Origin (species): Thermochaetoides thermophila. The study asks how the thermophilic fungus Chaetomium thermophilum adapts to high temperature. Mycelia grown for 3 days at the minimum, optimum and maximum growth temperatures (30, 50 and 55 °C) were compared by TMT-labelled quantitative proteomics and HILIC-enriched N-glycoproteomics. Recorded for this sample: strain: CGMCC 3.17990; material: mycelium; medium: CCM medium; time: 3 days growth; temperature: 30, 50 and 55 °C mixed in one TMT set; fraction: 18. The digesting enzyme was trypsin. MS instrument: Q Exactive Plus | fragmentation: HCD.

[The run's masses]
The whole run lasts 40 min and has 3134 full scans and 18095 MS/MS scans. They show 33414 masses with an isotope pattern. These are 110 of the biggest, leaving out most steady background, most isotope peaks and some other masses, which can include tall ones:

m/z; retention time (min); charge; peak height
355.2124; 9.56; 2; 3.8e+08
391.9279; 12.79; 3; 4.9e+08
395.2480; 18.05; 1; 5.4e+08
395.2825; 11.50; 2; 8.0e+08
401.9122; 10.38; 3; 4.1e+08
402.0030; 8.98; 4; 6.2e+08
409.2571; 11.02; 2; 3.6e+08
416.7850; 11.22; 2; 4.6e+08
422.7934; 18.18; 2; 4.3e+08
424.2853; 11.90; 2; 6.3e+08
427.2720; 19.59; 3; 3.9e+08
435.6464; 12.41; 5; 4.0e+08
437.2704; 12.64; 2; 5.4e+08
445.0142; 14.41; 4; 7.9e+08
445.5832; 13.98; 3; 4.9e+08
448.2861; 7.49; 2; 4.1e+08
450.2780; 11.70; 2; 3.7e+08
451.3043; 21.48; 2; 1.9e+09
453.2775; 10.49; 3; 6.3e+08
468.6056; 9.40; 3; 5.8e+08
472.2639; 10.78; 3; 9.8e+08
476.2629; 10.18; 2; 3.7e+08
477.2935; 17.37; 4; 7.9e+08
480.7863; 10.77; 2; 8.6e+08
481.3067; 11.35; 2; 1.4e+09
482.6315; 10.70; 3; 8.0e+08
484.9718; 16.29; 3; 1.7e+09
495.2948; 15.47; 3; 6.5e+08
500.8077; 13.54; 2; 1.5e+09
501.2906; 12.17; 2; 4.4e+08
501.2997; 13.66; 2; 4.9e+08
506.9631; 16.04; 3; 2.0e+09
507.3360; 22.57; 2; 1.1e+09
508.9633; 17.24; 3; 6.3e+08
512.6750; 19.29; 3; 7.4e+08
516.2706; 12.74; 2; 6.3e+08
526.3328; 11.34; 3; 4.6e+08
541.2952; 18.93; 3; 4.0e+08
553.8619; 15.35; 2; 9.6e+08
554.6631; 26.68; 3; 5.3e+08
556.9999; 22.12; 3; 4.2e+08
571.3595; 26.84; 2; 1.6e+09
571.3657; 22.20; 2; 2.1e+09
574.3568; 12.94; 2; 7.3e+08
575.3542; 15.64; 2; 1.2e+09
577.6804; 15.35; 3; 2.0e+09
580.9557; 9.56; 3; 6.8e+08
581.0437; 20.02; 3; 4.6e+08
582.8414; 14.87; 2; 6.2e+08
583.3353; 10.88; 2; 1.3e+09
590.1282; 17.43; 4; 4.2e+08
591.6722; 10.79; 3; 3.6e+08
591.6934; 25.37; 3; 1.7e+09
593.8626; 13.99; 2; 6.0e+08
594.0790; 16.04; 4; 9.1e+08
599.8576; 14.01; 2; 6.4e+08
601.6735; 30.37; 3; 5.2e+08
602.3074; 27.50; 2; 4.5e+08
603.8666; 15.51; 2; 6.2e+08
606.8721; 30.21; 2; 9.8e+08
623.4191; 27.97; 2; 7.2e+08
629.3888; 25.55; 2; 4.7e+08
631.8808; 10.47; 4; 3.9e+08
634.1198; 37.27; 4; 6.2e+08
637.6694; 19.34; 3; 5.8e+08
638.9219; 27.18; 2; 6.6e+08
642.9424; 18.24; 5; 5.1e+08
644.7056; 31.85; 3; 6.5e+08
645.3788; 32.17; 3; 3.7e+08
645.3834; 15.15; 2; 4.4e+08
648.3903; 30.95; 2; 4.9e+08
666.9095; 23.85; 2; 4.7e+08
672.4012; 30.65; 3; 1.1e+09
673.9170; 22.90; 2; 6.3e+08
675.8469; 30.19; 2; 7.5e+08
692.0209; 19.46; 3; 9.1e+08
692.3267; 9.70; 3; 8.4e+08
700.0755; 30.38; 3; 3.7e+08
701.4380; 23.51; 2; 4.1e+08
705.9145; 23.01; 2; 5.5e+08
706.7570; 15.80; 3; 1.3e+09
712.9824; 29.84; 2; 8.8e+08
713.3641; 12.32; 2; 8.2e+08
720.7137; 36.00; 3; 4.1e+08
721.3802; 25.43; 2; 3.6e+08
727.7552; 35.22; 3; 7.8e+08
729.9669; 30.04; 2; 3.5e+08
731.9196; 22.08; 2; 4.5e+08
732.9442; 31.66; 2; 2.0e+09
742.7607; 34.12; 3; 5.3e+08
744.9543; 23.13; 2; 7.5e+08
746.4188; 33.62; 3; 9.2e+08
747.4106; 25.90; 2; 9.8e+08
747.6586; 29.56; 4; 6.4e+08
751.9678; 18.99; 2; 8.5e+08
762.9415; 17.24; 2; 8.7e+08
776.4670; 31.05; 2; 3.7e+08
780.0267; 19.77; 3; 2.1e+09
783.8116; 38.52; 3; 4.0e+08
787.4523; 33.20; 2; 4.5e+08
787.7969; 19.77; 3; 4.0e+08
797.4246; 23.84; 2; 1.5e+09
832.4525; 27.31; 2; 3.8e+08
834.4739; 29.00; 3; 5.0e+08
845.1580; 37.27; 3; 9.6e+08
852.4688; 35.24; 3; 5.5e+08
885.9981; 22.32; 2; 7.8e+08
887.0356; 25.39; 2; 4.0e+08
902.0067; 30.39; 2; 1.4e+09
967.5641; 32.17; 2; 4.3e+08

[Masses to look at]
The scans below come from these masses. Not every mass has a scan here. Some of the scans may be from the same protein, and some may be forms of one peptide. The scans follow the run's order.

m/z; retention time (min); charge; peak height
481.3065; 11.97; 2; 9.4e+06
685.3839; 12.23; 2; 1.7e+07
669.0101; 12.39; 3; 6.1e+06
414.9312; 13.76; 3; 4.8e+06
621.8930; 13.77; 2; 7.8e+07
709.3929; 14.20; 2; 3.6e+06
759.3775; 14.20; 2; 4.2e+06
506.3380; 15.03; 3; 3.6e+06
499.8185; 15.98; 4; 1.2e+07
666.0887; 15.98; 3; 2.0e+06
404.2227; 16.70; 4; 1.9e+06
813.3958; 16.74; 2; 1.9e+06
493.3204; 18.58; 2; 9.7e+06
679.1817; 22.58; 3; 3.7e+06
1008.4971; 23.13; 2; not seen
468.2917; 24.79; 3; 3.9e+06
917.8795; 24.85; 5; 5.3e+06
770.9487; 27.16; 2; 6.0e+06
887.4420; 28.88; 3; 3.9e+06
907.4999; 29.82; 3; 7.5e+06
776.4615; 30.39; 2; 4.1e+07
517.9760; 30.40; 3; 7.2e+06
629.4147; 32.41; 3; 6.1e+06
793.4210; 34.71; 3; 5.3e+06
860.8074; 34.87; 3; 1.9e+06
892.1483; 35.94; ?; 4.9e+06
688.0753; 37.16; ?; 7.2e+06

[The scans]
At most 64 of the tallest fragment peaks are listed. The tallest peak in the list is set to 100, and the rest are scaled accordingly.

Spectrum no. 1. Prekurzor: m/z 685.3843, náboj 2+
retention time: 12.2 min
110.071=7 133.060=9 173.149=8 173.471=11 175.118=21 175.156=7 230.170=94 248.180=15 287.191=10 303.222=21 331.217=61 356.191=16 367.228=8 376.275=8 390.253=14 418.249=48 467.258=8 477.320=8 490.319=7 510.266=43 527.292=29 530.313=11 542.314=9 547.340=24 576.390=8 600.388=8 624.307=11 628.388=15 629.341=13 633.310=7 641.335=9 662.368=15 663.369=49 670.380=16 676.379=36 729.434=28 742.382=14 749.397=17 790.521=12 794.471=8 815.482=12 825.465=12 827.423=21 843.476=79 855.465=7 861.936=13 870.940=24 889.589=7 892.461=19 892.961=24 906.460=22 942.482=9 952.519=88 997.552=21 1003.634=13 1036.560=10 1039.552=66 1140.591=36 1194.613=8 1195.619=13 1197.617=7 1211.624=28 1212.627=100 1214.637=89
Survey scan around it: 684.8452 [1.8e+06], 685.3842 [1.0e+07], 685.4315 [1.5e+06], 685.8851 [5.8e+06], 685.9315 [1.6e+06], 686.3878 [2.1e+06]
What each peak is: y1 +R (175.118) | y5 (527.292) | y6 +N (641.335) | y7 +T (742.382) | y8 +L (855.465) | y9 +P (952.519) | y10 +S (1039.552) | b1 +[+229.1629]-T (331.217) | b2 +S (418.249) | b4 +PL (628.388) | b5 +T (729.434) | b6 +N (843.476) | b8 +PG (997.552) | y3-NH3 (356.191) | y5-NH3 (510.266) | y6-NH3 (624.307) | b6-H2O (825.465) | a1 (303.222) | a2 (390.253) | a4 (600.388) | a6 (815.482) | p-H2O++ (676.379) | cleaved tag (230.170)
Interpretation: [+229.1629]-TSPLTNPGPTR
Confidence: firm, 99%
Protein: Uncharacterized protein (CTHT_0014990, G0S1V7, Chaetomium thermophilum)
Another precursor seems to contribute: [+229.1629]-HNVTIVTK[+229.1629] [z=2] - y1 (376.275) | y2 (477.320) | y3 (576.390) | y5 (790.521) | b5 (794.471) | y6 (889.589) | y7 (1003.634)

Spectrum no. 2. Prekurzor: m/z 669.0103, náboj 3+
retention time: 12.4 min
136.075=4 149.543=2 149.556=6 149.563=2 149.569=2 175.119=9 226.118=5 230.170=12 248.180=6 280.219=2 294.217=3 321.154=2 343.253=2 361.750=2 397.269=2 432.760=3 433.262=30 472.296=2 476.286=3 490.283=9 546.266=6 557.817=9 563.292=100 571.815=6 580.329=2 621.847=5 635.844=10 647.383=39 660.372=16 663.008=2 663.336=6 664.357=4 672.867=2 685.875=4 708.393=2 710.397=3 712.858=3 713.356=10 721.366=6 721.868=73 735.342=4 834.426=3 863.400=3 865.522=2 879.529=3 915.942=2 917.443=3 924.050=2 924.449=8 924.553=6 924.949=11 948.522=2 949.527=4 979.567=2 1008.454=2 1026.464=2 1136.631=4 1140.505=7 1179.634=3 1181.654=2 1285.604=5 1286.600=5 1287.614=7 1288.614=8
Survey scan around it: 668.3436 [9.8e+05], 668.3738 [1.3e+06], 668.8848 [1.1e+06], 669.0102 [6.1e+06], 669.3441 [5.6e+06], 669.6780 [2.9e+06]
What each peak is: y1 +R (175.119) | y4 +PQY (563.292) | y6 +GD (735.342) | y7 +Q (863.400) | y8 +Y (1026.464) | y9 +N (1140.505) | b1++ +[+229.1629]-K[+229.1629] (294.217) | b3 +YD (865.522) | b3++ (433.262) | b4 +N (979.567) | b4++ (490.283) | b5++ +Y (571.815) | b6++ +Q (635.844) | b7++ +G (664.357) | b8++ +D (721.868) | b10++ +PQ (834.426) | y2-NH3 (321.154) | y4-NH3 (546.266) | y8-H2O (1008.454) | b8-H2O++ (712.858) | b8-NH3++ (713.356) | p-H2O+++ (663.008) | p-NH3+++ (663.336) | internal PQ (226.118) | imm Y (136.075) | cleaved tag (230.170)
Interpretation: [+229.1629]-K[+229.1629]YDNYQGDPQYR
Confidence: firm, 99%
Protein: U4/U6 snRNA-associated-splicing factor PRP24 (CTHT_0047040, G0S9S9, Chaetomium thermophilum)

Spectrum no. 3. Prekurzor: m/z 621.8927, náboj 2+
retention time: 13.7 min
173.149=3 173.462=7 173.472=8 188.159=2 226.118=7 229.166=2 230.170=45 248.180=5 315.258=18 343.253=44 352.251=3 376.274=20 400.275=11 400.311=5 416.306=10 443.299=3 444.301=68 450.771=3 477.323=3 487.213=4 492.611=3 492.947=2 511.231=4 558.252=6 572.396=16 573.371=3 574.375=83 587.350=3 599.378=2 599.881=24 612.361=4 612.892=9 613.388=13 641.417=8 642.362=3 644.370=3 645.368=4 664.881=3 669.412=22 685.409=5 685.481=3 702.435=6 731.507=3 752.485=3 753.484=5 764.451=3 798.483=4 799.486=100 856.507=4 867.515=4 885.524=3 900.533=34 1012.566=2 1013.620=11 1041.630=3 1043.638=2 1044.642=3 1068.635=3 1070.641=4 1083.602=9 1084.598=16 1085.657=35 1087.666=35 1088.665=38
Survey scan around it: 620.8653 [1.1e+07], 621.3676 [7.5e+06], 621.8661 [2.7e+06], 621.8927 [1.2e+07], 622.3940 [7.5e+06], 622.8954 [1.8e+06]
What each peak is: y1 +K[+229.1629] (376.274) | y2 +T (477.323) | y3 +P (574.375) | y4 +Q (702.435) | y5 +P (799.486) | y6 +T (900.533) | y6++ (450.771) | b1 +[+229.1629]-L (343.253) | b2 +T (444.301) | b4 +PQ (669.412) | b6 +PT (867.515) | y4-NH3 (685.409) | a1 (315.258) | a2 (416.306) | a4 (641.417) | p-H2O++ (612.892) | internal PQ (226.118) | cleaved tag (230.170)
Interpretation: [+229.1629]-LTPQPTK[+229.1629]
Confidence: firm, 99%
Protein: Eukaryotic translation initiation factor 2 subunit alpha (CTHT_0032740, G0S597, Chaetomium thermophilum)

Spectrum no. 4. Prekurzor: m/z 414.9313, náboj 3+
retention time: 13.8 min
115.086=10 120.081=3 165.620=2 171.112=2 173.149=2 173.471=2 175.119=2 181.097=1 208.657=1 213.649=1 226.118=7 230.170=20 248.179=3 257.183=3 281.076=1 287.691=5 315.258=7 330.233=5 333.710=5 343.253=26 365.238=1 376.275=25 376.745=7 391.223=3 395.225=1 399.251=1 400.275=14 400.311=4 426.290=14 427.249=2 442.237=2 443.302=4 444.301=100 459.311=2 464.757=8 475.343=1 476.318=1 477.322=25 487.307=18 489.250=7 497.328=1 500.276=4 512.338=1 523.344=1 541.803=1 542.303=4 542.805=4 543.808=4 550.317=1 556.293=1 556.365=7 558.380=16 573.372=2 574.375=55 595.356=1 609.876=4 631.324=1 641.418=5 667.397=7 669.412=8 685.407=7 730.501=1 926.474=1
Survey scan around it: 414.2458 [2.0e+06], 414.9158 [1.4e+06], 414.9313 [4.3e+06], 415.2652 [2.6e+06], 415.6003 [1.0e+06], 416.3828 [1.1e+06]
The same neutral mass as scan 3, at another charge and at about the same time. The peaks in common include that scan's b1, b2, b4, y1, y2 and y3.
What each peak is: y1 +K[+229.1629] (376.275) | y2 +T (477.322) | y3 +P (574.375) | y3++ (287.691) | b1 +[+229.1629]-L (343.253) | b2 +T (444.301) | b4 +PQ (669.412) | y2-H2O (459.311) | y3-H2O (556.365) | y4-NH3 (685.407) | b2-H2O (426.290) | b3-H2O (523.344) | a1 (315.258) | a4 (641.418) | internal PQ (226.118) | cleaved tag (230.170)
Interpretation: [+229.1629]-LTPQPTK[+229.1629]
Confidence: firm, 98%
Protein: Eukaryotic translation initiation factor 2 subunit alpha (CTHT_0032740, G0S597, Chaetomium thermophilum)

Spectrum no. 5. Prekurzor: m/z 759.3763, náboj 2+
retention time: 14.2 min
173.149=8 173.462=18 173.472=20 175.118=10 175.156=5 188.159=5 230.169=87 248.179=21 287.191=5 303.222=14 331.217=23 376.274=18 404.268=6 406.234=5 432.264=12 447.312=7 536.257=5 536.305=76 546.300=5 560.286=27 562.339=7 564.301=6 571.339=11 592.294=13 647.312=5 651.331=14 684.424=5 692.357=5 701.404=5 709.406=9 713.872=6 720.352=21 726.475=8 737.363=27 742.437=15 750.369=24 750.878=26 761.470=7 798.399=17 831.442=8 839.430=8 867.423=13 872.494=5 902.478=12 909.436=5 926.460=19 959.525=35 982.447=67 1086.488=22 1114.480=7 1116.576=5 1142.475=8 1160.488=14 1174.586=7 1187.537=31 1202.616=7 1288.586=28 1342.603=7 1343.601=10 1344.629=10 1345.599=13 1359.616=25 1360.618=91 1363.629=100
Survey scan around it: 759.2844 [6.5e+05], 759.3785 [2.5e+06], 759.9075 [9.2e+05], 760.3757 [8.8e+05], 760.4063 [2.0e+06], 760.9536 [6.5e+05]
What each peak is: y1 +K[+229.1629] (376.274) | y2 +C[+57.0215] (536.305) | y3 +N[+0.9840] (651.331) | y4 +F (798.399) | y5 +Q (926.460) | y6 +C[+57.0215] (1086.488) | y7 +T (1187.537) | b1 +[+229.1629]-T (331.217) | b2 +T (432.264) | b3 +C[+57.0215] (592.294) | b4 +Q (720.352) | b5 +F (867.423) | b6 +N[+0.9840] (982.447) | b7 +C[+57.0215] (1142.475) | y5-NH3 (909.436) | a1 (303.222) | a2 (404.268) | a3 (564.301) | a4 (692.357) | a5 (839.430) | a7 (1114.480) | p-H2O++ (750.369) | cleaved tag (230.169)
Interpretation: [+229.1629]-TTC[+57.0215]QFN[+0.9840]C[+57.0215]K[+229.1629]
Confidence: firm, 99%
Protein: Survival factor 1 (CTHT_0031420, G0S4L4, Chaetomium thermophilum)

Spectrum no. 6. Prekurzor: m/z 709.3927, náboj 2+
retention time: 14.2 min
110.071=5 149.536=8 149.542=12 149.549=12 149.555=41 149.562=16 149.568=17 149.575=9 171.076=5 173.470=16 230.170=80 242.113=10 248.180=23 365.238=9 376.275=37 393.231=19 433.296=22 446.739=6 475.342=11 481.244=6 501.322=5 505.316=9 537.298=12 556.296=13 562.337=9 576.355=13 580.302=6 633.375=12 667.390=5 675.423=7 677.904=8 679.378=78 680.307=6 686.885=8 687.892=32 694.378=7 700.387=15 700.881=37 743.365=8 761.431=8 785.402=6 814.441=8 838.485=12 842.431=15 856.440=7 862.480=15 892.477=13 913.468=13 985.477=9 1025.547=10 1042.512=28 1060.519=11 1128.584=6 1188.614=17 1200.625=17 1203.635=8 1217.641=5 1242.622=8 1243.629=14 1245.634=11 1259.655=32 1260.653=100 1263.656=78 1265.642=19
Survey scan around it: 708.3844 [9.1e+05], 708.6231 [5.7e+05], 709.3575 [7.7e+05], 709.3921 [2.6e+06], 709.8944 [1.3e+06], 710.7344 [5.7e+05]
What each peak is: y1 +K[+229.1629] (376.275) | y2 +G (433.296) | y3 +E (562.337) | y4 +A (633.375) | y5 +Q (761.431) | y6 +T (862.480) | y7 +Y (1025.547) | b1 +[+229.1629]-Y (393.231) | b2 +Y (556.296) | b4 +TQ (785.402) | b5 +A (856.440) | b6 +E (985.477) | b7 +G (1042.512) | a1 (365.238) | p-H2O++ (700.387) | p-NH3++ (700.881) | cleaved tag (230.170)
Interpretation: [+229.1629]-YYTQAEGK[+229.1629]
Confidence: good, 90%
Protein: Hexaprenyl pyrophosphate synthetase-like protein (CTHT_0016730, G0S2C3, Chaetomium thermophilum)

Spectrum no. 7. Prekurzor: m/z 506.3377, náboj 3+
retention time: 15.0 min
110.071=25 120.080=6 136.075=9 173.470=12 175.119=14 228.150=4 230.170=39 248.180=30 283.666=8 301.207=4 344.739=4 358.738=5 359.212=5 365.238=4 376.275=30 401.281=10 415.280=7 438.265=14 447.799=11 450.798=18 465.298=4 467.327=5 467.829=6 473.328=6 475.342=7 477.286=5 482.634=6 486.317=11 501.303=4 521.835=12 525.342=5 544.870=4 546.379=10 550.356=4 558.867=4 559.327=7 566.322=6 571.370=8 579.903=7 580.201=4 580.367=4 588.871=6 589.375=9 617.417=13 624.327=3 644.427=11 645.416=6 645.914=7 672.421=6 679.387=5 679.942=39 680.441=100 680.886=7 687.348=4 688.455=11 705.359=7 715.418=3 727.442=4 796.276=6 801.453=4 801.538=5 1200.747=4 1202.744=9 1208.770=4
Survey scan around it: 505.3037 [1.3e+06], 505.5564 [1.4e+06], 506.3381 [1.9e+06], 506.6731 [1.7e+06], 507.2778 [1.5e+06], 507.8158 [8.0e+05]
What each peak is: y1 +K[+229.1629] (376.275) | y2 +V (475.342) | y3 +A (546.379) | y4 +A (617.417) | y5 +A (688.455) | y6 +L (801.538) | y7++ +K[+229.1629] (579.903) | b1 +[+229.1629]-E (359.212) | b2++ +K[+229.1629] (358.738) | b3++ +L (415.280) | b4++ +A (450.798) | b5++ +A (486.317) | b6++ +A (521.835) | b7++ +V (571.370) | cleaved tag (230.170)
Interpretation: [+229.1629]-EK[+229.1629]LAAAVK[+229.1629]
Confidence: firm, 99%
Protein: ATP phosphoribosyltransferase (CTHT_0059680, G0SET9, Chaetomium thermophilum)

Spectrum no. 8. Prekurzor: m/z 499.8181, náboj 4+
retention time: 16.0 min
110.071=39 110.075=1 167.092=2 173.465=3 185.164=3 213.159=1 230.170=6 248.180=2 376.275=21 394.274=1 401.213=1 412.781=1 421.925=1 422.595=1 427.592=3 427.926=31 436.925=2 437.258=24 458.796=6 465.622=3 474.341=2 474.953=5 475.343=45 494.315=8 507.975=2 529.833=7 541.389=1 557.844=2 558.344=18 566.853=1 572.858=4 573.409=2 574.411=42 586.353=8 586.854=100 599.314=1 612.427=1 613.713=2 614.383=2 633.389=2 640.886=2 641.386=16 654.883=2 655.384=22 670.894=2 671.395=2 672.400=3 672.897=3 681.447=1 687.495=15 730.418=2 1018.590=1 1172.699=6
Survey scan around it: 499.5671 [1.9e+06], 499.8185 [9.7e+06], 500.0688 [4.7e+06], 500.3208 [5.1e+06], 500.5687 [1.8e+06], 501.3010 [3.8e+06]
What each peak is: y1 +K[+229.1629] (376.275) | y2 +V (475.343) | y3 +V (574.411) | y4 +L (687.495) | y5++ +H (412.781) | b3++ +[+229.1629]-K[+229.1629]SI (394.274) | b4++ +E (458.796) | b5++ +A (494.315) | b6++ +A (529.833) | b7++ +G (558.344) | b8 +G (1172.699) | b8++ (586.854) | b9++ +H (655.384) | b9+++ (437.258) | b10+++ +L (474.953) | b11+++ +V (507.975) | internal LV-CO (185.164) | internal LV (213.159) | imm H (110.071) | cleaved tag (230.170)
Interpretation: [+229.1629]-K[+229.1629]SIEAAGGHLVVK[+229.1629]
Confidence: firm, 99%
Protein: Eukaryotic translation initiation factor 2 subunit alpha (CTHT_0032740, G0S597, Chaetomium thermophilum)

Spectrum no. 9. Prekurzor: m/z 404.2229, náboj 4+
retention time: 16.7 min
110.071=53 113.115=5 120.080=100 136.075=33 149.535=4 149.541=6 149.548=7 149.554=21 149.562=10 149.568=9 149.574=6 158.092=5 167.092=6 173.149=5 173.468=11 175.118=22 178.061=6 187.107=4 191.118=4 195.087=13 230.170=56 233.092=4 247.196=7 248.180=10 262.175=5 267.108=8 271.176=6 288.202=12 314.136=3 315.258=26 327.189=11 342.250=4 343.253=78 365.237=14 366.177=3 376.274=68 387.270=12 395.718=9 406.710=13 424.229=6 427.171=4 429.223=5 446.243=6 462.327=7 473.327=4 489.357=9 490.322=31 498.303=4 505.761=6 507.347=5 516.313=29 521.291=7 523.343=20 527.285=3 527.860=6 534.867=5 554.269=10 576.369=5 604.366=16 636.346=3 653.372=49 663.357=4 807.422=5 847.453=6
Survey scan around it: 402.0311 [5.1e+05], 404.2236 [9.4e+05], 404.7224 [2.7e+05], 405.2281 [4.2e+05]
What each peak is: y1 +R (175.118) | y2 +L (288.202) | y3 +V (387.270) | y4 +E (516.313) | y5 +H (653.372) | y5++ (327.189) | y6++ +H (395.718) | y7 +G (847.453) | y7++ (424.229) | y8++ +Y (505.761) | b1 +[+229.1629]-L (343.253) | b2 +F (490.322) | b3 +N (604.366) | y1-NH3 (158.092) | y2-NH3 (271.176) | y4-H2O (498.303) | y5-NH3 (636.346) | y9-NH3++ (554.269) | b5-NH3 (807.422) | a1 (315.258) | a2 (462.327) | a3 (576.369) | internal GH-CO (167.092) | internal GH (195.087) | internal HE (267.108) | internal HEV (366.177) | imm H (110.071) | imm F (120.080) | imm Y (136.075) | cleaved tag (230.170)
Interpretation: [+229.1629]-LFNYGHHEVLR
Confidence: firm, 99%
Protein: 1,4-alpha-glucan-branching enzyme (CTHT_0006230, G0RYC8, Chaetomium thermophilum)

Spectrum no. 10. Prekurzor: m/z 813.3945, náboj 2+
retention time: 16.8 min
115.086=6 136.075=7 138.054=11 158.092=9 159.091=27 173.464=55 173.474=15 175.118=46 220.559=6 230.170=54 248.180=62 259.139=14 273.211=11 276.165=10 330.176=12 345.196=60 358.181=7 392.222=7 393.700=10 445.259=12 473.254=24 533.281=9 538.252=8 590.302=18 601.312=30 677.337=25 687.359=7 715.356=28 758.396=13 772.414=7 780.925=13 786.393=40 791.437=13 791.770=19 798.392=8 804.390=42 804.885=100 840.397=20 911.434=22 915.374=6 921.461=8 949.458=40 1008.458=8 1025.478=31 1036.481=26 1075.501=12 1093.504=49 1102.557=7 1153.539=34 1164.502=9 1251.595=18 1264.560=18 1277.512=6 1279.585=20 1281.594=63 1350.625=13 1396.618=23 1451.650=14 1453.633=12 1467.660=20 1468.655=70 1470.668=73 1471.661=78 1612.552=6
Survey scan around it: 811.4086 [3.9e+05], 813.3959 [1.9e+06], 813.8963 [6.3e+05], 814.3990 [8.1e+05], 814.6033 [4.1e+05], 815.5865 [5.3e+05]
What each peak is: y1 +R (175.118) | y2 +T (276.165) | y4 +WA (533.281) | y5 +G (590.302) | y6 +S (677.337) | y7 +Y (840.397) | y8 +A (911.434) | y9 +N (1025.478) | y10 +Q (1153.539) | y11 +Q (1281.594) | b1 +[+229.1629]-D (345.196) | b2 +Q (473.254) | b3 +Q (601.312) | b4 +N (715.356) | b5 +A (786.393) | b6 +Y (949.458) | b7 +S (1036.481) | b8 +G (1093.504) | b9 +W (1279.585) | b10 +A (1350.625) | y1-NH3 (158.092) | y2-NH3 (259.139) | y3-NH3 (330.176) | y9-NH3 (1008.458) | y11-NH3 (1264.560) | b8-H2O (1075.501) | a2 (445.259) | a4 (687.359) | a5 (758.396) | a6 (921.461) | a9 (1251.595) | p-H2O++ (804.390) | p-NH3++ (804.885) | imm Y (136.075) | imm W (159.091) | cleaved tag (230.170)
Interpretation: [+229.1629]-DQQNAYSGWATR
Confidence: firm, 99%
Protein: Autophagy-related protein 101 (CTHT_0023220, G0S4R1, Chaetomium thermophilum)

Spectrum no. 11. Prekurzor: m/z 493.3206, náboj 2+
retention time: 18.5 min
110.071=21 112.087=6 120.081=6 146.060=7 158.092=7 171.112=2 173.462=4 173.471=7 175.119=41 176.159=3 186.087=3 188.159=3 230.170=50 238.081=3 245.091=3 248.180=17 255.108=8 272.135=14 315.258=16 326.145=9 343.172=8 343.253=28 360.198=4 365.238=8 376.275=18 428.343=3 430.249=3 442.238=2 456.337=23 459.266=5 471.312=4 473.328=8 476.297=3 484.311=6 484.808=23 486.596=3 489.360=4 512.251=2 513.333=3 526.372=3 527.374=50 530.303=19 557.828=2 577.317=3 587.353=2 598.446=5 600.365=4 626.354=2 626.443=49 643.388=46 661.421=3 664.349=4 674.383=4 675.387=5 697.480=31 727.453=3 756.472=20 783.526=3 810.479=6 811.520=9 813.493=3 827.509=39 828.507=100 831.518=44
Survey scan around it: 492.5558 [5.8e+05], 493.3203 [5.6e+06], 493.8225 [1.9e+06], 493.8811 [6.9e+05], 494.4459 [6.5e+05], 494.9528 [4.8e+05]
What each peak is: y1 +R (175.119) | y3 +AN (360.198) | y4 +V (459.266) | y5 +A (530.303) | y6 +L (643.388) | b1 +[+229.1629]-L (343.253) | b2 +L (456.337) | b3 +A (527.374) | b4 +V (626.443) | b5 +A (697.480) | b6 +N (811.520) | y1-NH3 (158.092) | y2-NH3 (272.135) | y3-NH3 (343.172) | y4-NH3 (442.238) | y6-NH3 (626.354) | a1 (315.258) | a2 (428.343) | a4 (598.446) | a6 (783.526) | p-H2O++ (484.311) | p-NH3++ (484.808) | internal AV (171.112) | internal AN (186.087) | imm R-NH3 (112.087) | cleaved tag (230.170)
Interpretation: [+229.1629]-LLAVANR
Confidence: firm, 99%
Protein: DNA repair protein RAD51 homolog (CTHT_0009770, G0S0E8, Chaetomium thermophilum)

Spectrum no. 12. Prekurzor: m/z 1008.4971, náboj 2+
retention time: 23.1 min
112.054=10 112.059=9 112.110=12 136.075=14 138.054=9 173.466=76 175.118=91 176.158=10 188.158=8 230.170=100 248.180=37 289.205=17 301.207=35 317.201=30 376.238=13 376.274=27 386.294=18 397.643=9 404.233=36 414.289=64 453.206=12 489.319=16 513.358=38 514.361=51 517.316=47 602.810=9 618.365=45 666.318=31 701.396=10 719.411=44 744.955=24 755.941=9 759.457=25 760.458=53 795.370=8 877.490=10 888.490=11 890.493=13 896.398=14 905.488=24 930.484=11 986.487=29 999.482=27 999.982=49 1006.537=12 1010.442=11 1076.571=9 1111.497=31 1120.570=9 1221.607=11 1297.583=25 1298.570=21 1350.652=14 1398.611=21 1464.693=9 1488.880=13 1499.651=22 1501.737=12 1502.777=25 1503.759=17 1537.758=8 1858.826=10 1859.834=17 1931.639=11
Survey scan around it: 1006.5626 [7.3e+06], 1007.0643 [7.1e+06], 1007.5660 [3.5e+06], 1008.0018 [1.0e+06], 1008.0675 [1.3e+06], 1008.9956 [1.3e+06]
What each peak is: y1 +R (175.118) | y3 +YD (453.206) | y5 +NV (666.318) | y6 +E (795.370) | y7 +T (896.398) | y8 +N (1010.442) | y9 +T (1111.497) | y10 +W (1297.583) | y11 +T (1398.611) | y12 +T (1499.651) | b1 +[+229.1629]-S (317.201) | b2 +S (404.233) | b3 +L (517.316) | b4 +T (618.365) | b5 +T (719.411) | b6 +W (905.488) | b7 +T (1006.537) | b8 +N (1120.570) | b10 +TE (1350.652) | b11 +N (1464.693) | b5-H2O (701.396) | a1 (289.205) | a2 (376.238) | a3 (489.319) | a6 (877.490) | p-H2O++ (999.482) | p-NH3++ (999.982) | imm Y (136.075) | cleaved tag (230.170)
Interpretation: [+229.1629]-SSLTTWTNTENVYDR
Confidence: firm, 99%
Protein: Acyltransferase 3 domain-containing protein (CTHT_0021810, G0S3M7, Chaetomium thermophilum)

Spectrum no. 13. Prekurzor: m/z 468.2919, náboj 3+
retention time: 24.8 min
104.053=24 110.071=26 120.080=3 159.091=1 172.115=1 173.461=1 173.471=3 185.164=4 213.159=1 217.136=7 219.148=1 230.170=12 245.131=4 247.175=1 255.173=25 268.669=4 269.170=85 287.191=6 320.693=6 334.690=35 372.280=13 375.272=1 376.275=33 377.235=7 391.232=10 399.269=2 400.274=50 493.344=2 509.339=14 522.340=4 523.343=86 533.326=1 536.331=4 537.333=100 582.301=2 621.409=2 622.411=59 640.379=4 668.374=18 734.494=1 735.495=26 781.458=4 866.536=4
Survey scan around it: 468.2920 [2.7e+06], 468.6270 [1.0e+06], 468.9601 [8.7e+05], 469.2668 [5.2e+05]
What each peak is: y1 +K[+229.1629] (376.275) | y2 +F (523.343) | y3 +V (622.411) | y4 +L (735.495) | y5 +M (866.536) | b1 +[+229.1629]-G (287.191) | b2 +I (400.274) | b3 +H (537.333) | b3++ (269.170) | b4 +M (668.374) | b4++ (334.690) | b5 +L (781.458) | b5++ (391.232) | a2 (372.280) | a3 (509.339) | a4 (640.379) | internal LV-CO (185.164) | internal LV (213.159) | internal ML-CO (217.136) | internal ML (245.131) | imm M (104.053) | imm H (110.071) | imm F (120.080) | cleaved tag (230.170)
Interpretation: [+229.1629]-GIHMLVFK[+229.1629]
Confidence: firm, 99%
Protein: Putative U4/U6 small nuclear ribonucleoprotein (CTHT_0002950, G0RZH2, Chaetomium thermophilum)

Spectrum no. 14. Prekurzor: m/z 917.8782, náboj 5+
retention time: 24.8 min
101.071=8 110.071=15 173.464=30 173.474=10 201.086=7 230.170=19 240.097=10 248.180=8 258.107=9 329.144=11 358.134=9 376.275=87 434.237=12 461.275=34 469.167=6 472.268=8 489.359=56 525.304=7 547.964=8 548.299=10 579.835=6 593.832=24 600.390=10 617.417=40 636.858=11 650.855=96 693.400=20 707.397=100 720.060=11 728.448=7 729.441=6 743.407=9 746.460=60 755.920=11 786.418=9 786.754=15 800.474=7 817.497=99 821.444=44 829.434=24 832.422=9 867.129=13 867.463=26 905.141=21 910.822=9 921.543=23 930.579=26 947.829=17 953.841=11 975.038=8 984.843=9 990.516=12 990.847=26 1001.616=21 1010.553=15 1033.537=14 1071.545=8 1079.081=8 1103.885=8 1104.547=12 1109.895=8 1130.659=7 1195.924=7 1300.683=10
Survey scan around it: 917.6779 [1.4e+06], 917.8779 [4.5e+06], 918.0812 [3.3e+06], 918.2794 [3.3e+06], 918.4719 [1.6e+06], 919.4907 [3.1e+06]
What each peak is: nothing assigned
Interpretation: no peptide assigned

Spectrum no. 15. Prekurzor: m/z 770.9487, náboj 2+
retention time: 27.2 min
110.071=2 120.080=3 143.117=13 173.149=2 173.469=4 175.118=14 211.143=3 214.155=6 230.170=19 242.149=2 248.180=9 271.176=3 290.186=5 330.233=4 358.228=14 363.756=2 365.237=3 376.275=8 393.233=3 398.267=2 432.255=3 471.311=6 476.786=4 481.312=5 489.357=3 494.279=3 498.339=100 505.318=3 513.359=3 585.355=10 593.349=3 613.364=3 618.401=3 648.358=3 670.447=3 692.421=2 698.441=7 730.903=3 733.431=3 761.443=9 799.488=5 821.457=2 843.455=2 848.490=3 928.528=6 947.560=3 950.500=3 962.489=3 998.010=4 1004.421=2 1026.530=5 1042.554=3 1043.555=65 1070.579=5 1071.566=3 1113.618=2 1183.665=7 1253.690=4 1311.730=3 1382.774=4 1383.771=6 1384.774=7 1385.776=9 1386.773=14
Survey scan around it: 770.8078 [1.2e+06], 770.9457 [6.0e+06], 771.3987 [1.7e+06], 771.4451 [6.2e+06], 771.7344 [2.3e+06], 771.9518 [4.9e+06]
What each peak is: y1 +R (175.118) | y4 +PLL (498.339) | y5 +D (613.364) | y7 +TE (843.455) | y9 +NL (1070.579) | y10 +L (1183.665) | b1 +[+229.1629]-Q (358.228) | b2 +L (471.311) | b3 +N (585.355) | b4 +L (698.441) | b5 +T (799.488) | b6 +E (928.528) | b7 +D (1043.555) | b9 +PL (1253.690) | y2-NH3 (271.176) | y4-NH3 (481.312) | b7-NH3 (1026.530) | a1 (330.233) | a4 (670.447) | internal PL (211.143) | cleaved tag (230.170)
Interpretation: [+229.1629]-QLNLTEDPLLR
Confidence: firm, 99%
Protein: 1,4-alpha-glucan-branching enzyme (CTHT_0006230, G0RYC8, Chaetomium thermophilum)
Another precursor seems to contribute: [+229.1629]-YTVVEELTK[+229.1629] [z=2] - y1 (376.275) | b2 (494.279) | b3 (593.349) | b5 (821.457) | y5 (848.490) | y6 (947.560) | b6 (950.500)

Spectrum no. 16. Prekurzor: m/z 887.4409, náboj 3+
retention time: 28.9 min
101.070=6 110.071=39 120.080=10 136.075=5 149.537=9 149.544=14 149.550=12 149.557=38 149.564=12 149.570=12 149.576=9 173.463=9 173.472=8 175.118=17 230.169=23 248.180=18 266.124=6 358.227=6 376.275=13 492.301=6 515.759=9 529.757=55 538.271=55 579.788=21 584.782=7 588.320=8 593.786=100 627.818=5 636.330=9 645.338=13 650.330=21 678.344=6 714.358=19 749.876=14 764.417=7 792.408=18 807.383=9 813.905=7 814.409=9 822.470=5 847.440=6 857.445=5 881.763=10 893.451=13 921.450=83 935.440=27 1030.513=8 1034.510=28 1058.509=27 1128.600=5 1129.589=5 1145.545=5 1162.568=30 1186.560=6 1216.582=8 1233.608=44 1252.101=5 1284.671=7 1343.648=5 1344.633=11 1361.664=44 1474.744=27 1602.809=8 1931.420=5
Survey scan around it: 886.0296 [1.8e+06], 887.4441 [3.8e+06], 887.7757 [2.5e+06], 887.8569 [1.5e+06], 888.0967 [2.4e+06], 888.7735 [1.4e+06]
What each peak is: y1 +R (175.118) | y5 (678.344) | y6 +E (807.383) | y7 +Q (935.440) | y8 +V (1034.510) | y9 +Q (1162.568) | y10 +A (1233.608) | y11 +Q (1361.664) | y12 +I (1474.744) | y13 +Q (1602.809) | b1 +[+229.1629]-Q (358.227) | b3 +TE (588.320) | b4 +G (645.338) | b5 +F (792.408) | b6 +E (921.450) | b7 +H (1058.509) | b7++ (529.757) | b8 +Q (1186.560) | b8++ (593.786) | b9++ +I (650.330) | b10++ +Q (714.358) | b11++ +A (749.876) | b12++ +Q (813.905) | y9-NH3 (1145.545) | y10-NH3 (1216.582) | y11-H2O (1343.648) | y11-NH3 (1344.633) | b8-H2O++ (584.782) | a5 (764.417) | a6 (893.451) | a7 (1030.513) | p-NH3+++ (881.763) | internal HQ (266.124) | imm Q (101.070) | imm H (110.071) | imm F (120.080) | cleaved tag (230.169) | b12++ isotope (814.409)
Interpretation: [+229.1629]-QTEGFEHQIQAQVQEMQMIR
Confidence: firm, 99%
Protein: Putative transcriptional repressor protein (CTHT_0070220, G0SHJ3, Chaetomium thermophilum)

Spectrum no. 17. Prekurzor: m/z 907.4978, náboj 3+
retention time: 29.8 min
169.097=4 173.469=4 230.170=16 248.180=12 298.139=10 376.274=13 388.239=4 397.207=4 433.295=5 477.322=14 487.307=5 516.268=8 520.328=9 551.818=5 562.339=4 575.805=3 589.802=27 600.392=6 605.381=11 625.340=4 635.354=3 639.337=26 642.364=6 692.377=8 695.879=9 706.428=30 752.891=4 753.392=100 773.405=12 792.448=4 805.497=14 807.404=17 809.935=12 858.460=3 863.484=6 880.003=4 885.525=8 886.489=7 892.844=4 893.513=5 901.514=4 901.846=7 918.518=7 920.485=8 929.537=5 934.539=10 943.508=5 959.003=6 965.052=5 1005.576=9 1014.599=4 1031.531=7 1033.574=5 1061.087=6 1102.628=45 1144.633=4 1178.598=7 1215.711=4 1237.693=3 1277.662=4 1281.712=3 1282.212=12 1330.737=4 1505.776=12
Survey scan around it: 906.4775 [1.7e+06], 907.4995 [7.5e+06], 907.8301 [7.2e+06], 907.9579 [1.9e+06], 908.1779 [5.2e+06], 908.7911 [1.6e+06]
What each peak is: y1 +K[+229.1629] (376.274) | y2 +T (477.322) | y3 +Q (605.381) | y4 +T (706.428) | y5 +V (805.497) | y6 +E (934.539) | y7 +A (1005.576) | y8 +P (1102.628) | y8++ (551.818) | y9 +L (1215.711) | y10 +D (1330.737) | b7 (1031.531) | b7++ (516.268) | b8 +F (1178.598) | b8++ (589.802) | b9 +V (1277.662) | b9++ (639.337) | b10++ +L (695.879) | b11 +D (1505.776) | b11++ (753.392) | b12++ +L (809.935) | b13++ +P (858.460) | y15-H2O++ (929.537) | internal PA (169.097) | internal PAE (298.139) | internal DLPA (397.207) | cleaved tag (230.170)
Interpretation: [+229.1629]-DRENTSVFVLDLPAEVTQTK[+229.1629]
Confidence: firm, 99%
Protein: U4/U6 snRNA-associated-splicing factor PRP24 (CTHT_0047040, G0S9S9, Chaetomium thermophilum)

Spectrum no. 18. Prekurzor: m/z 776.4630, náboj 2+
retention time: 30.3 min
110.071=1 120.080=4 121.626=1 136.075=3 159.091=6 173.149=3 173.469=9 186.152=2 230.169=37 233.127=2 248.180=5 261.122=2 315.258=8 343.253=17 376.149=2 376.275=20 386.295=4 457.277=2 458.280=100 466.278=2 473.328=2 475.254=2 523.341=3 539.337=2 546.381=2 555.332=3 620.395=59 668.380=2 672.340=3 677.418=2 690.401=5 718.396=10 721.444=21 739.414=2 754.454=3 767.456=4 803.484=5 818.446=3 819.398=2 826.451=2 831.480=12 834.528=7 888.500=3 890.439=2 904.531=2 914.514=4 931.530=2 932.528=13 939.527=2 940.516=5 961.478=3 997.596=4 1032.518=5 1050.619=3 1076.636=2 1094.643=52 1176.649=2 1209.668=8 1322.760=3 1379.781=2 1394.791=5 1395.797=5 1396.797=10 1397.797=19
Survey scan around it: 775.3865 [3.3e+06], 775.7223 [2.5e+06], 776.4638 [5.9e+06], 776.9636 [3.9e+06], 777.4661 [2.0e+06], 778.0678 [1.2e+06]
What each peak is: y1 +K[+229.1629] (376.275) | y2 +F (523.341) | y3 +P (620.395) | y4 +T (721.444) | y5 +L (834.528) | y6 +Y (997.596) | y7 +P (1094.643) | y8 +D (1209.668) | b1 +[+229.1629]-L (343.253) | b2 +D (458.280) | b3 +P (555.332) | b4 +Y (718.396) | b5 +L (831.480) | b6 +T (932.528) | b8 +PF (1176.649) | y7-H2O (1076.636) | b6-H2O (914.514) | a1 (315.258) | a4 (690.401) | a5 (803.484) | a6 (904.531) | p-H2O++ (767.456) | internal PY-CO (233.127) | internal PY (261.122) | internal DPY (376.149) | internal PYLT (475.254) | imm F (120.080) | imm Y (136.075) | cleaved tag (230.169)
Interpretation: [+229.1629]-LDPYLTPFK[+229.1629]
Confidence: firm, 99%
Protein: 1,4-alpha-glucan-branching enzyme (CTHT_0006230, G0RYC8, Chaetomium thermophilum)

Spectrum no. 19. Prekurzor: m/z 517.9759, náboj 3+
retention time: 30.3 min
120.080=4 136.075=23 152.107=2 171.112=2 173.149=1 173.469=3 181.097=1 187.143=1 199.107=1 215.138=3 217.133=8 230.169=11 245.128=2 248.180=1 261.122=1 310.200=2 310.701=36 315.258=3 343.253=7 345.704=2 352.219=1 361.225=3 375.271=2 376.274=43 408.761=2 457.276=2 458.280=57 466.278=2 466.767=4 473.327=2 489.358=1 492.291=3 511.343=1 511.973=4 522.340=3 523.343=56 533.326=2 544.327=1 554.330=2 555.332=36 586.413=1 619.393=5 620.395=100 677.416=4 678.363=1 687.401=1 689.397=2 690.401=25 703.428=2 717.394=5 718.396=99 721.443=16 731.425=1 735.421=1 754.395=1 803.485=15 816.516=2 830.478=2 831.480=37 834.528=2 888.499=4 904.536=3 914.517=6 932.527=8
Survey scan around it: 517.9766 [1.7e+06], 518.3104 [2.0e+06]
The same neutral mass as scan 18, in a different charge state and at about the same time. The peaks in common include that scan's b4, b5, b6, y1, y2, y3, y4 and y5.
What each peak is: y1 +K[+229.1629] (376.274) | y2 +F (523.343) | y3 +P (620.395) | y3++ (310.701) | y4 +T (721.443) | y4++ (361.225) | y5 +L (834.528) | b1 +[+229.1629]-L (343.253) | b2 +D (458.280) | b3 +P (555.332) | b4 +Y (718.396) | b5 +L (831.480) | b6 +T (932.527) | y4-H2O (703.428) | y4-H2O++ (352.219) | y5-H2O (816.516) | y5-H2O++ (408.761) | b6-H2O (914.517) | a1 (315.258) | a4 (690.401) | a5 (803.485) | a6 (904.536) | p-H2O+++ (511.973) | internal TP-CO (171.112) | internal TP-H2O (181.097) | internal LT-CO (187.143) | internal TP (199.107) | internal LT (215.138) | internal PF-CO (217.133) | internal PF (245.128) | internal PY (261.122) | imm F (120.080) | imm Y (136.075) | cleaved tag (230.169)
Interpretation: [+229.1629]-LDPYLTPFK[+229.1629]
Confidence: firm, 99%
Protein: 1,4-alpha-glucan-branching enzyme (CTHT_0006230, G0RYC8, Chaetomium thermophilum)

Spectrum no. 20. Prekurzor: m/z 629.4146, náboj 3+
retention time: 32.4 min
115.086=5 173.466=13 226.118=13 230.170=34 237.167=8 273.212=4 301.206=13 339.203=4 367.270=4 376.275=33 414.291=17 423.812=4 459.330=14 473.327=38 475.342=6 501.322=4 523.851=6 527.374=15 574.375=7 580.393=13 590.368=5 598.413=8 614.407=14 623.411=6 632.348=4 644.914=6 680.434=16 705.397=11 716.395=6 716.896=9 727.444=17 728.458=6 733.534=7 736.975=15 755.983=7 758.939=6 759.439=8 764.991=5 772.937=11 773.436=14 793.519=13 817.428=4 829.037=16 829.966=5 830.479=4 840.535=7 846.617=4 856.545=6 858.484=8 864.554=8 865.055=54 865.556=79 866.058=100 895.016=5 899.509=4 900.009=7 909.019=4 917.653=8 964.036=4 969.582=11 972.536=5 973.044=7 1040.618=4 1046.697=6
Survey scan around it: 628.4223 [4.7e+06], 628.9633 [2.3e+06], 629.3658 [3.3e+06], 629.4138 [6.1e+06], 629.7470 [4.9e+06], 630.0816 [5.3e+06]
What each peak is: y1 +K[+229.1629] (376.275) | y2 +K[+229.1629] (733.534) | y2++ (367.270) | y3 +L (846.617) | y3++ (423.812) | y4 +A (917.653) | y4++ (459.330) | y5 +E (1046.697) | y5++ (523.851) | y6++ +I (580.393) | y7++ +E (644.914) | y8++ +A (680.434) | y9++ +I (736.975) | y10++ +L (793.519) | b1 +[+229.1629]-A (301.206) | b2 +L (414.291) | b3 +I (527.374) | b4 +A (598.413) | b6 +EI (840.535) | b7 +E (969.582) | b8 +A (1040.618) | b10++ +LK[+229.1629] (755.983) | y9-NH3++ (728.458) | a1 (273.212) | p-H2O+++ (623.411) | cleaved tag (230.170)
Interpretation: [+229.1629]-ALIAEIEALK[+229.1629]K[+229.1629]
Confidence: firm, 99%
Protein: GRIP domain-containing protein (CTHT_0011310, G0S0U9, Chaetomium thermophilum)
Another precursor seems to contribute: [+229.1629]-TGLIIIDNIDDVK[+229.1629] [z=3] - y2 (475.342) | b3 (501.322) | y3 (590.368) | b4 (614.407) | y4 (705.397)

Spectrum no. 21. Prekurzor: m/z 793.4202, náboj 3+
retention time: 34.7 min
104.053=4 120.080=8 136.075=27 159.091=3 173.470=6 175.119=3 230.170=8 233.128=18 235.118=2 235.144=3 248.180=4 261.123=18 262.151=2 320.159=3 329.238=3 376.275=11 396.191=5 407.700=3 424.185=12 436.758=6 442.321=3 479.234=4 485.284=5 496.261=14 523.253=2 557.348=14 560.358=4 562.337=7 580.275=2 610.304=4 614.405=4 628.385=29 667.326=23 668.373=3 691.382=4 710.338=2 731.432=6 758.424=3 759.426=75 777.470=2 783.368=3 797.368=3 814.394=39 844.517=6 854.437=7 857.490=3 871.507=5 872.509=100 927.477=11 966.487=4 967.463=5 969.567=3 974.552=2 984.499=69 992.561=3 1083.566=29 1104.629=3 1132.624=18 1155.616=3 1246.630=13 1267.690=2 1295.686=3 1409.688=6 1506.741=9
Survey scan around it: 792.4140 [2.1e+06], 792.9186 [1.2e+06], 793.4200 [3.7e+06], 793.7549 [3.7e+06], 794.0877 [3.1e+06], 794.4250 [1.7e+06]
What each peak is: y1 +R (175.119) | y2 +S (262.151) | y4 +PH (496.261) | y5 +N (610.304) | y6 +G (667.326) | y7 +F (814.394) | y7++ (407.700) | y8 +I (927.477) | y9 +G (984.499) | y10 +V (1083.566) | y11 +Y (1246.630) | y12 +Y (1409.688) | y13 +P (1506.741) | b1 +[+229.1629]-V (329.238) | b2 +L (442.321) | b3 +D (557.348) | b4 +A (628.385) | b5 +M (759.426) | b6 +L (872.509) | b7 +P (969.567) | b8 +Y (1132.624) | b9 +Y (1295.686) | y4-NH3 (479.234) | y7-NH3 (797.368) | y9-H2O (966.487) | y9-NH3 (967.463) | a5 (731.432) | a6 (844.517) | a8 (1104.629) | a9 (1267.690) | internal PY-CO (233.128) | internal PH (235.118) | internal PY (261.123) | internal YVG (320.159) | internal PYY (424.185) | internal PYYV (523.253) | internal PYYVG (580.275) | imm M (104.053) | imm F (120.080) | imm Y (136.075) | cleaved tag (230.170)
Interpretation: [+229.1629]-VLDAMLPYYVGIFGNPHSR
Confidence: firm, 99%
Protein: cysteine desulfurase (CTHT_0051230, G0SDB9, Chaetomium thermophilum)

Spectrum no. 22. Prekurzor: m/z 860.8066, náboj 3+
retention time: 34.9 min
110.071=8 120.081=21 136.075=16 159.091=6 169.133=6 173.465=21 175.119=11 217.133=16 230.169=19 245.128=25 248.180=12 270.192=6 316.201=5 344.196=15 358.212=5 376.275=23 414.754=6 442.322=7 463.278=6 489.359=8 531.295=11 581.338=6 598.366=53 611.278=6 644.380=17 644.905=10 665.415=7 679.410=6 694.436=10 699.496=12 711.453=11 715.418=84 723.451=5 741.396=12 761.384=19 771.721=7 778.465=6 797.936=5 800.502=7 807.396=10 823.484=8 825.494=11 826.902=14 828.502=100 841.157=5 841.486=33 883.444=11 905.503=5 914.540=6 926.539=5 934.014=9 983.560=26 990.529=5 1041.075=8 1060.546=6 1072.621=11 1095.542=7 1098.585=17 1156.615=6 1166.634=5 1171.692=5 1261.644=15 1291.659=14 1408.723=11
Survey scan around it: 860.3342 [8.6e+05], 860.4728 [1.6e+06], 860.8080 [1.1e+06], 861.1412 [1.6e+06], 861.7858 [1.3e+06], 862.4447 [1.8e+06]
What each peak is: y1 +R (175.119) | y6 (598.366) | y7 +I (711.453) | y8 +N (825.494) | y9 +T (926.539) | y10 +G (983.560) | y11 +D (1098.585) | y12 +Y (1261.644) | y13 +F (1408.723) | b3 +[+229.1629]-ATE (531.295) | b4 +I (644.380) | b5 +A (715.418) | b6 +I (828.502) | b8 +PF (1072.621) | b9 +V (1171.692) | y6-NH3 (581.338) | a6 (800.502) | internal PF-CO (217.133) | internal PF (245.128) | internal PFV (344.196) | internal IPF (358.212) | imm F (120.081) | imm Y (136.075) | cleaved tag (230.169)
Interpretation: [+229.1629]-ATEIAIPFVFYDGTNIPGGIVR selected as M+1
Confidence: firm, 99%
Protein: FAM50A/XAP5 C-terminal domain-containing protein (CTHT_0031710, G0S4U5, Chaetomium thermophilum)

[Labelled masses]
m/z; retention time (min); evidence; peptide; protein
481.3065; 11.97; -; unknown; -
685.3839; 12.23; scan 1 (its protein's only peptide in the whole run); [+229.1629]-TSPLTNPGPTR; Uncharacterized protein (G0S1V7) (rests on one peptide)
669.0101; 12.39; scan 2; [+229.1629]-K[+229.1629]YDNYQGDPQYR; U4/U6 snRNA-associated-splicing factor PRP24 (G0S9S9)
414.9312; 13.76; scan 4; [+229.1629]-LTPQPTK[+229.1629]; Eukaryotic translation initiation factor 2 subunit alpha (G0S597)
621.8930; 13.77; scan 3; [+229.1629]-LTPQPTK[+229.1629]; Eukaryotic translation initiation factor 2 subunit alpha (G0S597)
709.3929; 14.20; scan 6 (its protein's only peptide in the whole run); [+229.1629]-YYTQAEGK[+229.1629]; Hexaprenyl pyrophosphate synthetase-like protein (G0S2C3) (rests on one peptide)
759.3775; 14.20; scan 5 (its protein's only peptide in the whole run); [+229.1629]-TTC[+57.0215]QFN[+0.9840]C[+57.0215]K[+229.1629]; Survival factor 1 (G0S4L4) (rests on one peptide)
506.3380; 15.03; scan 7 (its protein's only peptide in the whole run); [+229.1629]-EK[+229.1629]LAAAVK[+229.1629]; ATP phosphoribosyltransferase (G0SET9) (rests on one peptide)
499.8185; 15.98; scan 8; [+229.1629]-K[+229.1629]SIEAAGGHLVVK[+229.1629]; Eukaryotic translation initiation factor 2 subunit alpha (G0S597)
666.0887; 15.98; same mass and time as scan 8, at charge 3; [+229.1629]-K[+229.1629]SIEAAGGHLVVK[+229.1629]; Eukaryotic translation initiation factor 2 subunit alpha (G0S597)
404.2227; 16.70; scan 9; [+229.1629]-LFNYGHHEVLR; 1,4-alpha-glucan-branching enzyme (G0RYC8)
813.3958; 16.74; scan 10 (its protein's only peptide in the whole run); [+229.1629]-DQQNAYSGWATR; Autophagy-related protein 101 (G0S4R1) (rests on one peptide)
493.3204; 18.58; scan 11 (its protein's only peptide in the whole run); [+229.1629]-LLAVANR; DNA repair protein RAD51 homolog (G0S0E8) (rests on one peptide)
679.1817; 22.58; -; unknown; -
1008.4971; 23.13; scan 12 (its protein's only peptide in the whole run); [+229.1629]-SSLTTWTNTENVYDR; Acyltransferase 3 domain-containing protein (G0S3M7) (rests on one peptide)
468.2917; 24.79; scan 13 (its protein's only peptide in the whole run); [+229.1629]-GIHMLVFK[+229.1629]; Putative U4/U6 small nuclear ribonucleoprotein (G0RZH2) (rests on one peptide)
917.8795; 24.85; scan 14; unknown; -
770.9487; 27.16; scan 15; [+229.1629]-QLNLTEDPLLR; 1,4-alpha-glucan-branching enzyme (G0RYC8)
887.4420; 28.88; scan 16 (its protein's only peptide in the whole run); [+229.1629]-QTEGFEHQIQAQVQEMQMIR; Putative transcriptional repressor protein (G0SHJ3) (rests on one peptide)
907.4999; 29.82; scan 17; [+229.1629]-DRENTSVFVLDLPAEVTQTK[+229.1629]; U4/U6 snRNA-associated-splicing factor PRP24 (G0S9S9)
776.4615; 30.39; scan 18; [+229.1629]-LDPYLTPFK[+229.1629]; 1,4-alpha-glucan-branching enzyme (G0RYC8)
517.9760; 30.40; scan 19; [+229.1629]-LDPYLTPFK[+229.1629]; 1,4-alpha-glucan-branching enzyme (G0RYC8)
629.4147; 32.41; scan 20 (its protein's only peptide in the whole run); [+229.1629]-ALIAEIEALK[+229.1629]K[+229.1629]; GRIP domain-containing protein (G0S0U9) (rests on one peptide)
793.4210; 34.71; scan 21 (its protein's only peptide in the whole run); [+229.1629]-VLDAMLPYYVGIFGNPHSR; cysteine desulfurase (G0SDB9) (rests on one peptide)
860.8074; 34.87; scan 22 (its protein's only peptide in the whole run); [+229.1629]-ATEIAIPFVFYDGTNIPGGIVR selected as M+1; FAM50A/XAP5 C-terminal domain-containing protein (G0S4U5) (rests on one peptide)
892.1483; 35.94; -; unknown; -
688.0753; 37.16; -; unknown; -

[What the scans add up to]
- Scans 2 and 17: 2 peptides of U4/U6 snRNA-associated-splicing factor PRP24 (CTHT_0047040, G0S9S9, Chaetomium thermophilum). These scans cover residues 388-399 and 597-616 of its 1069 residues.
- Scans 3, 4 and 8: 2 peptides of Eukaryotic translation initiation factor 2 subunit alpha (CTHT_0032740, G0S597, Chaetomium thermophilum). These scans cover residues 177-183 and 253-265 of its 310 residues.
- Scans 9, 15, 18 and 19: 3 peptides of 1,4-alpha-glucan-branching enzyme (CTHT_0006230, G0RYC8, Chaetomium thermophilum). These scans cover residues 20-28, 336-346 and 576-586 of its 716 residues.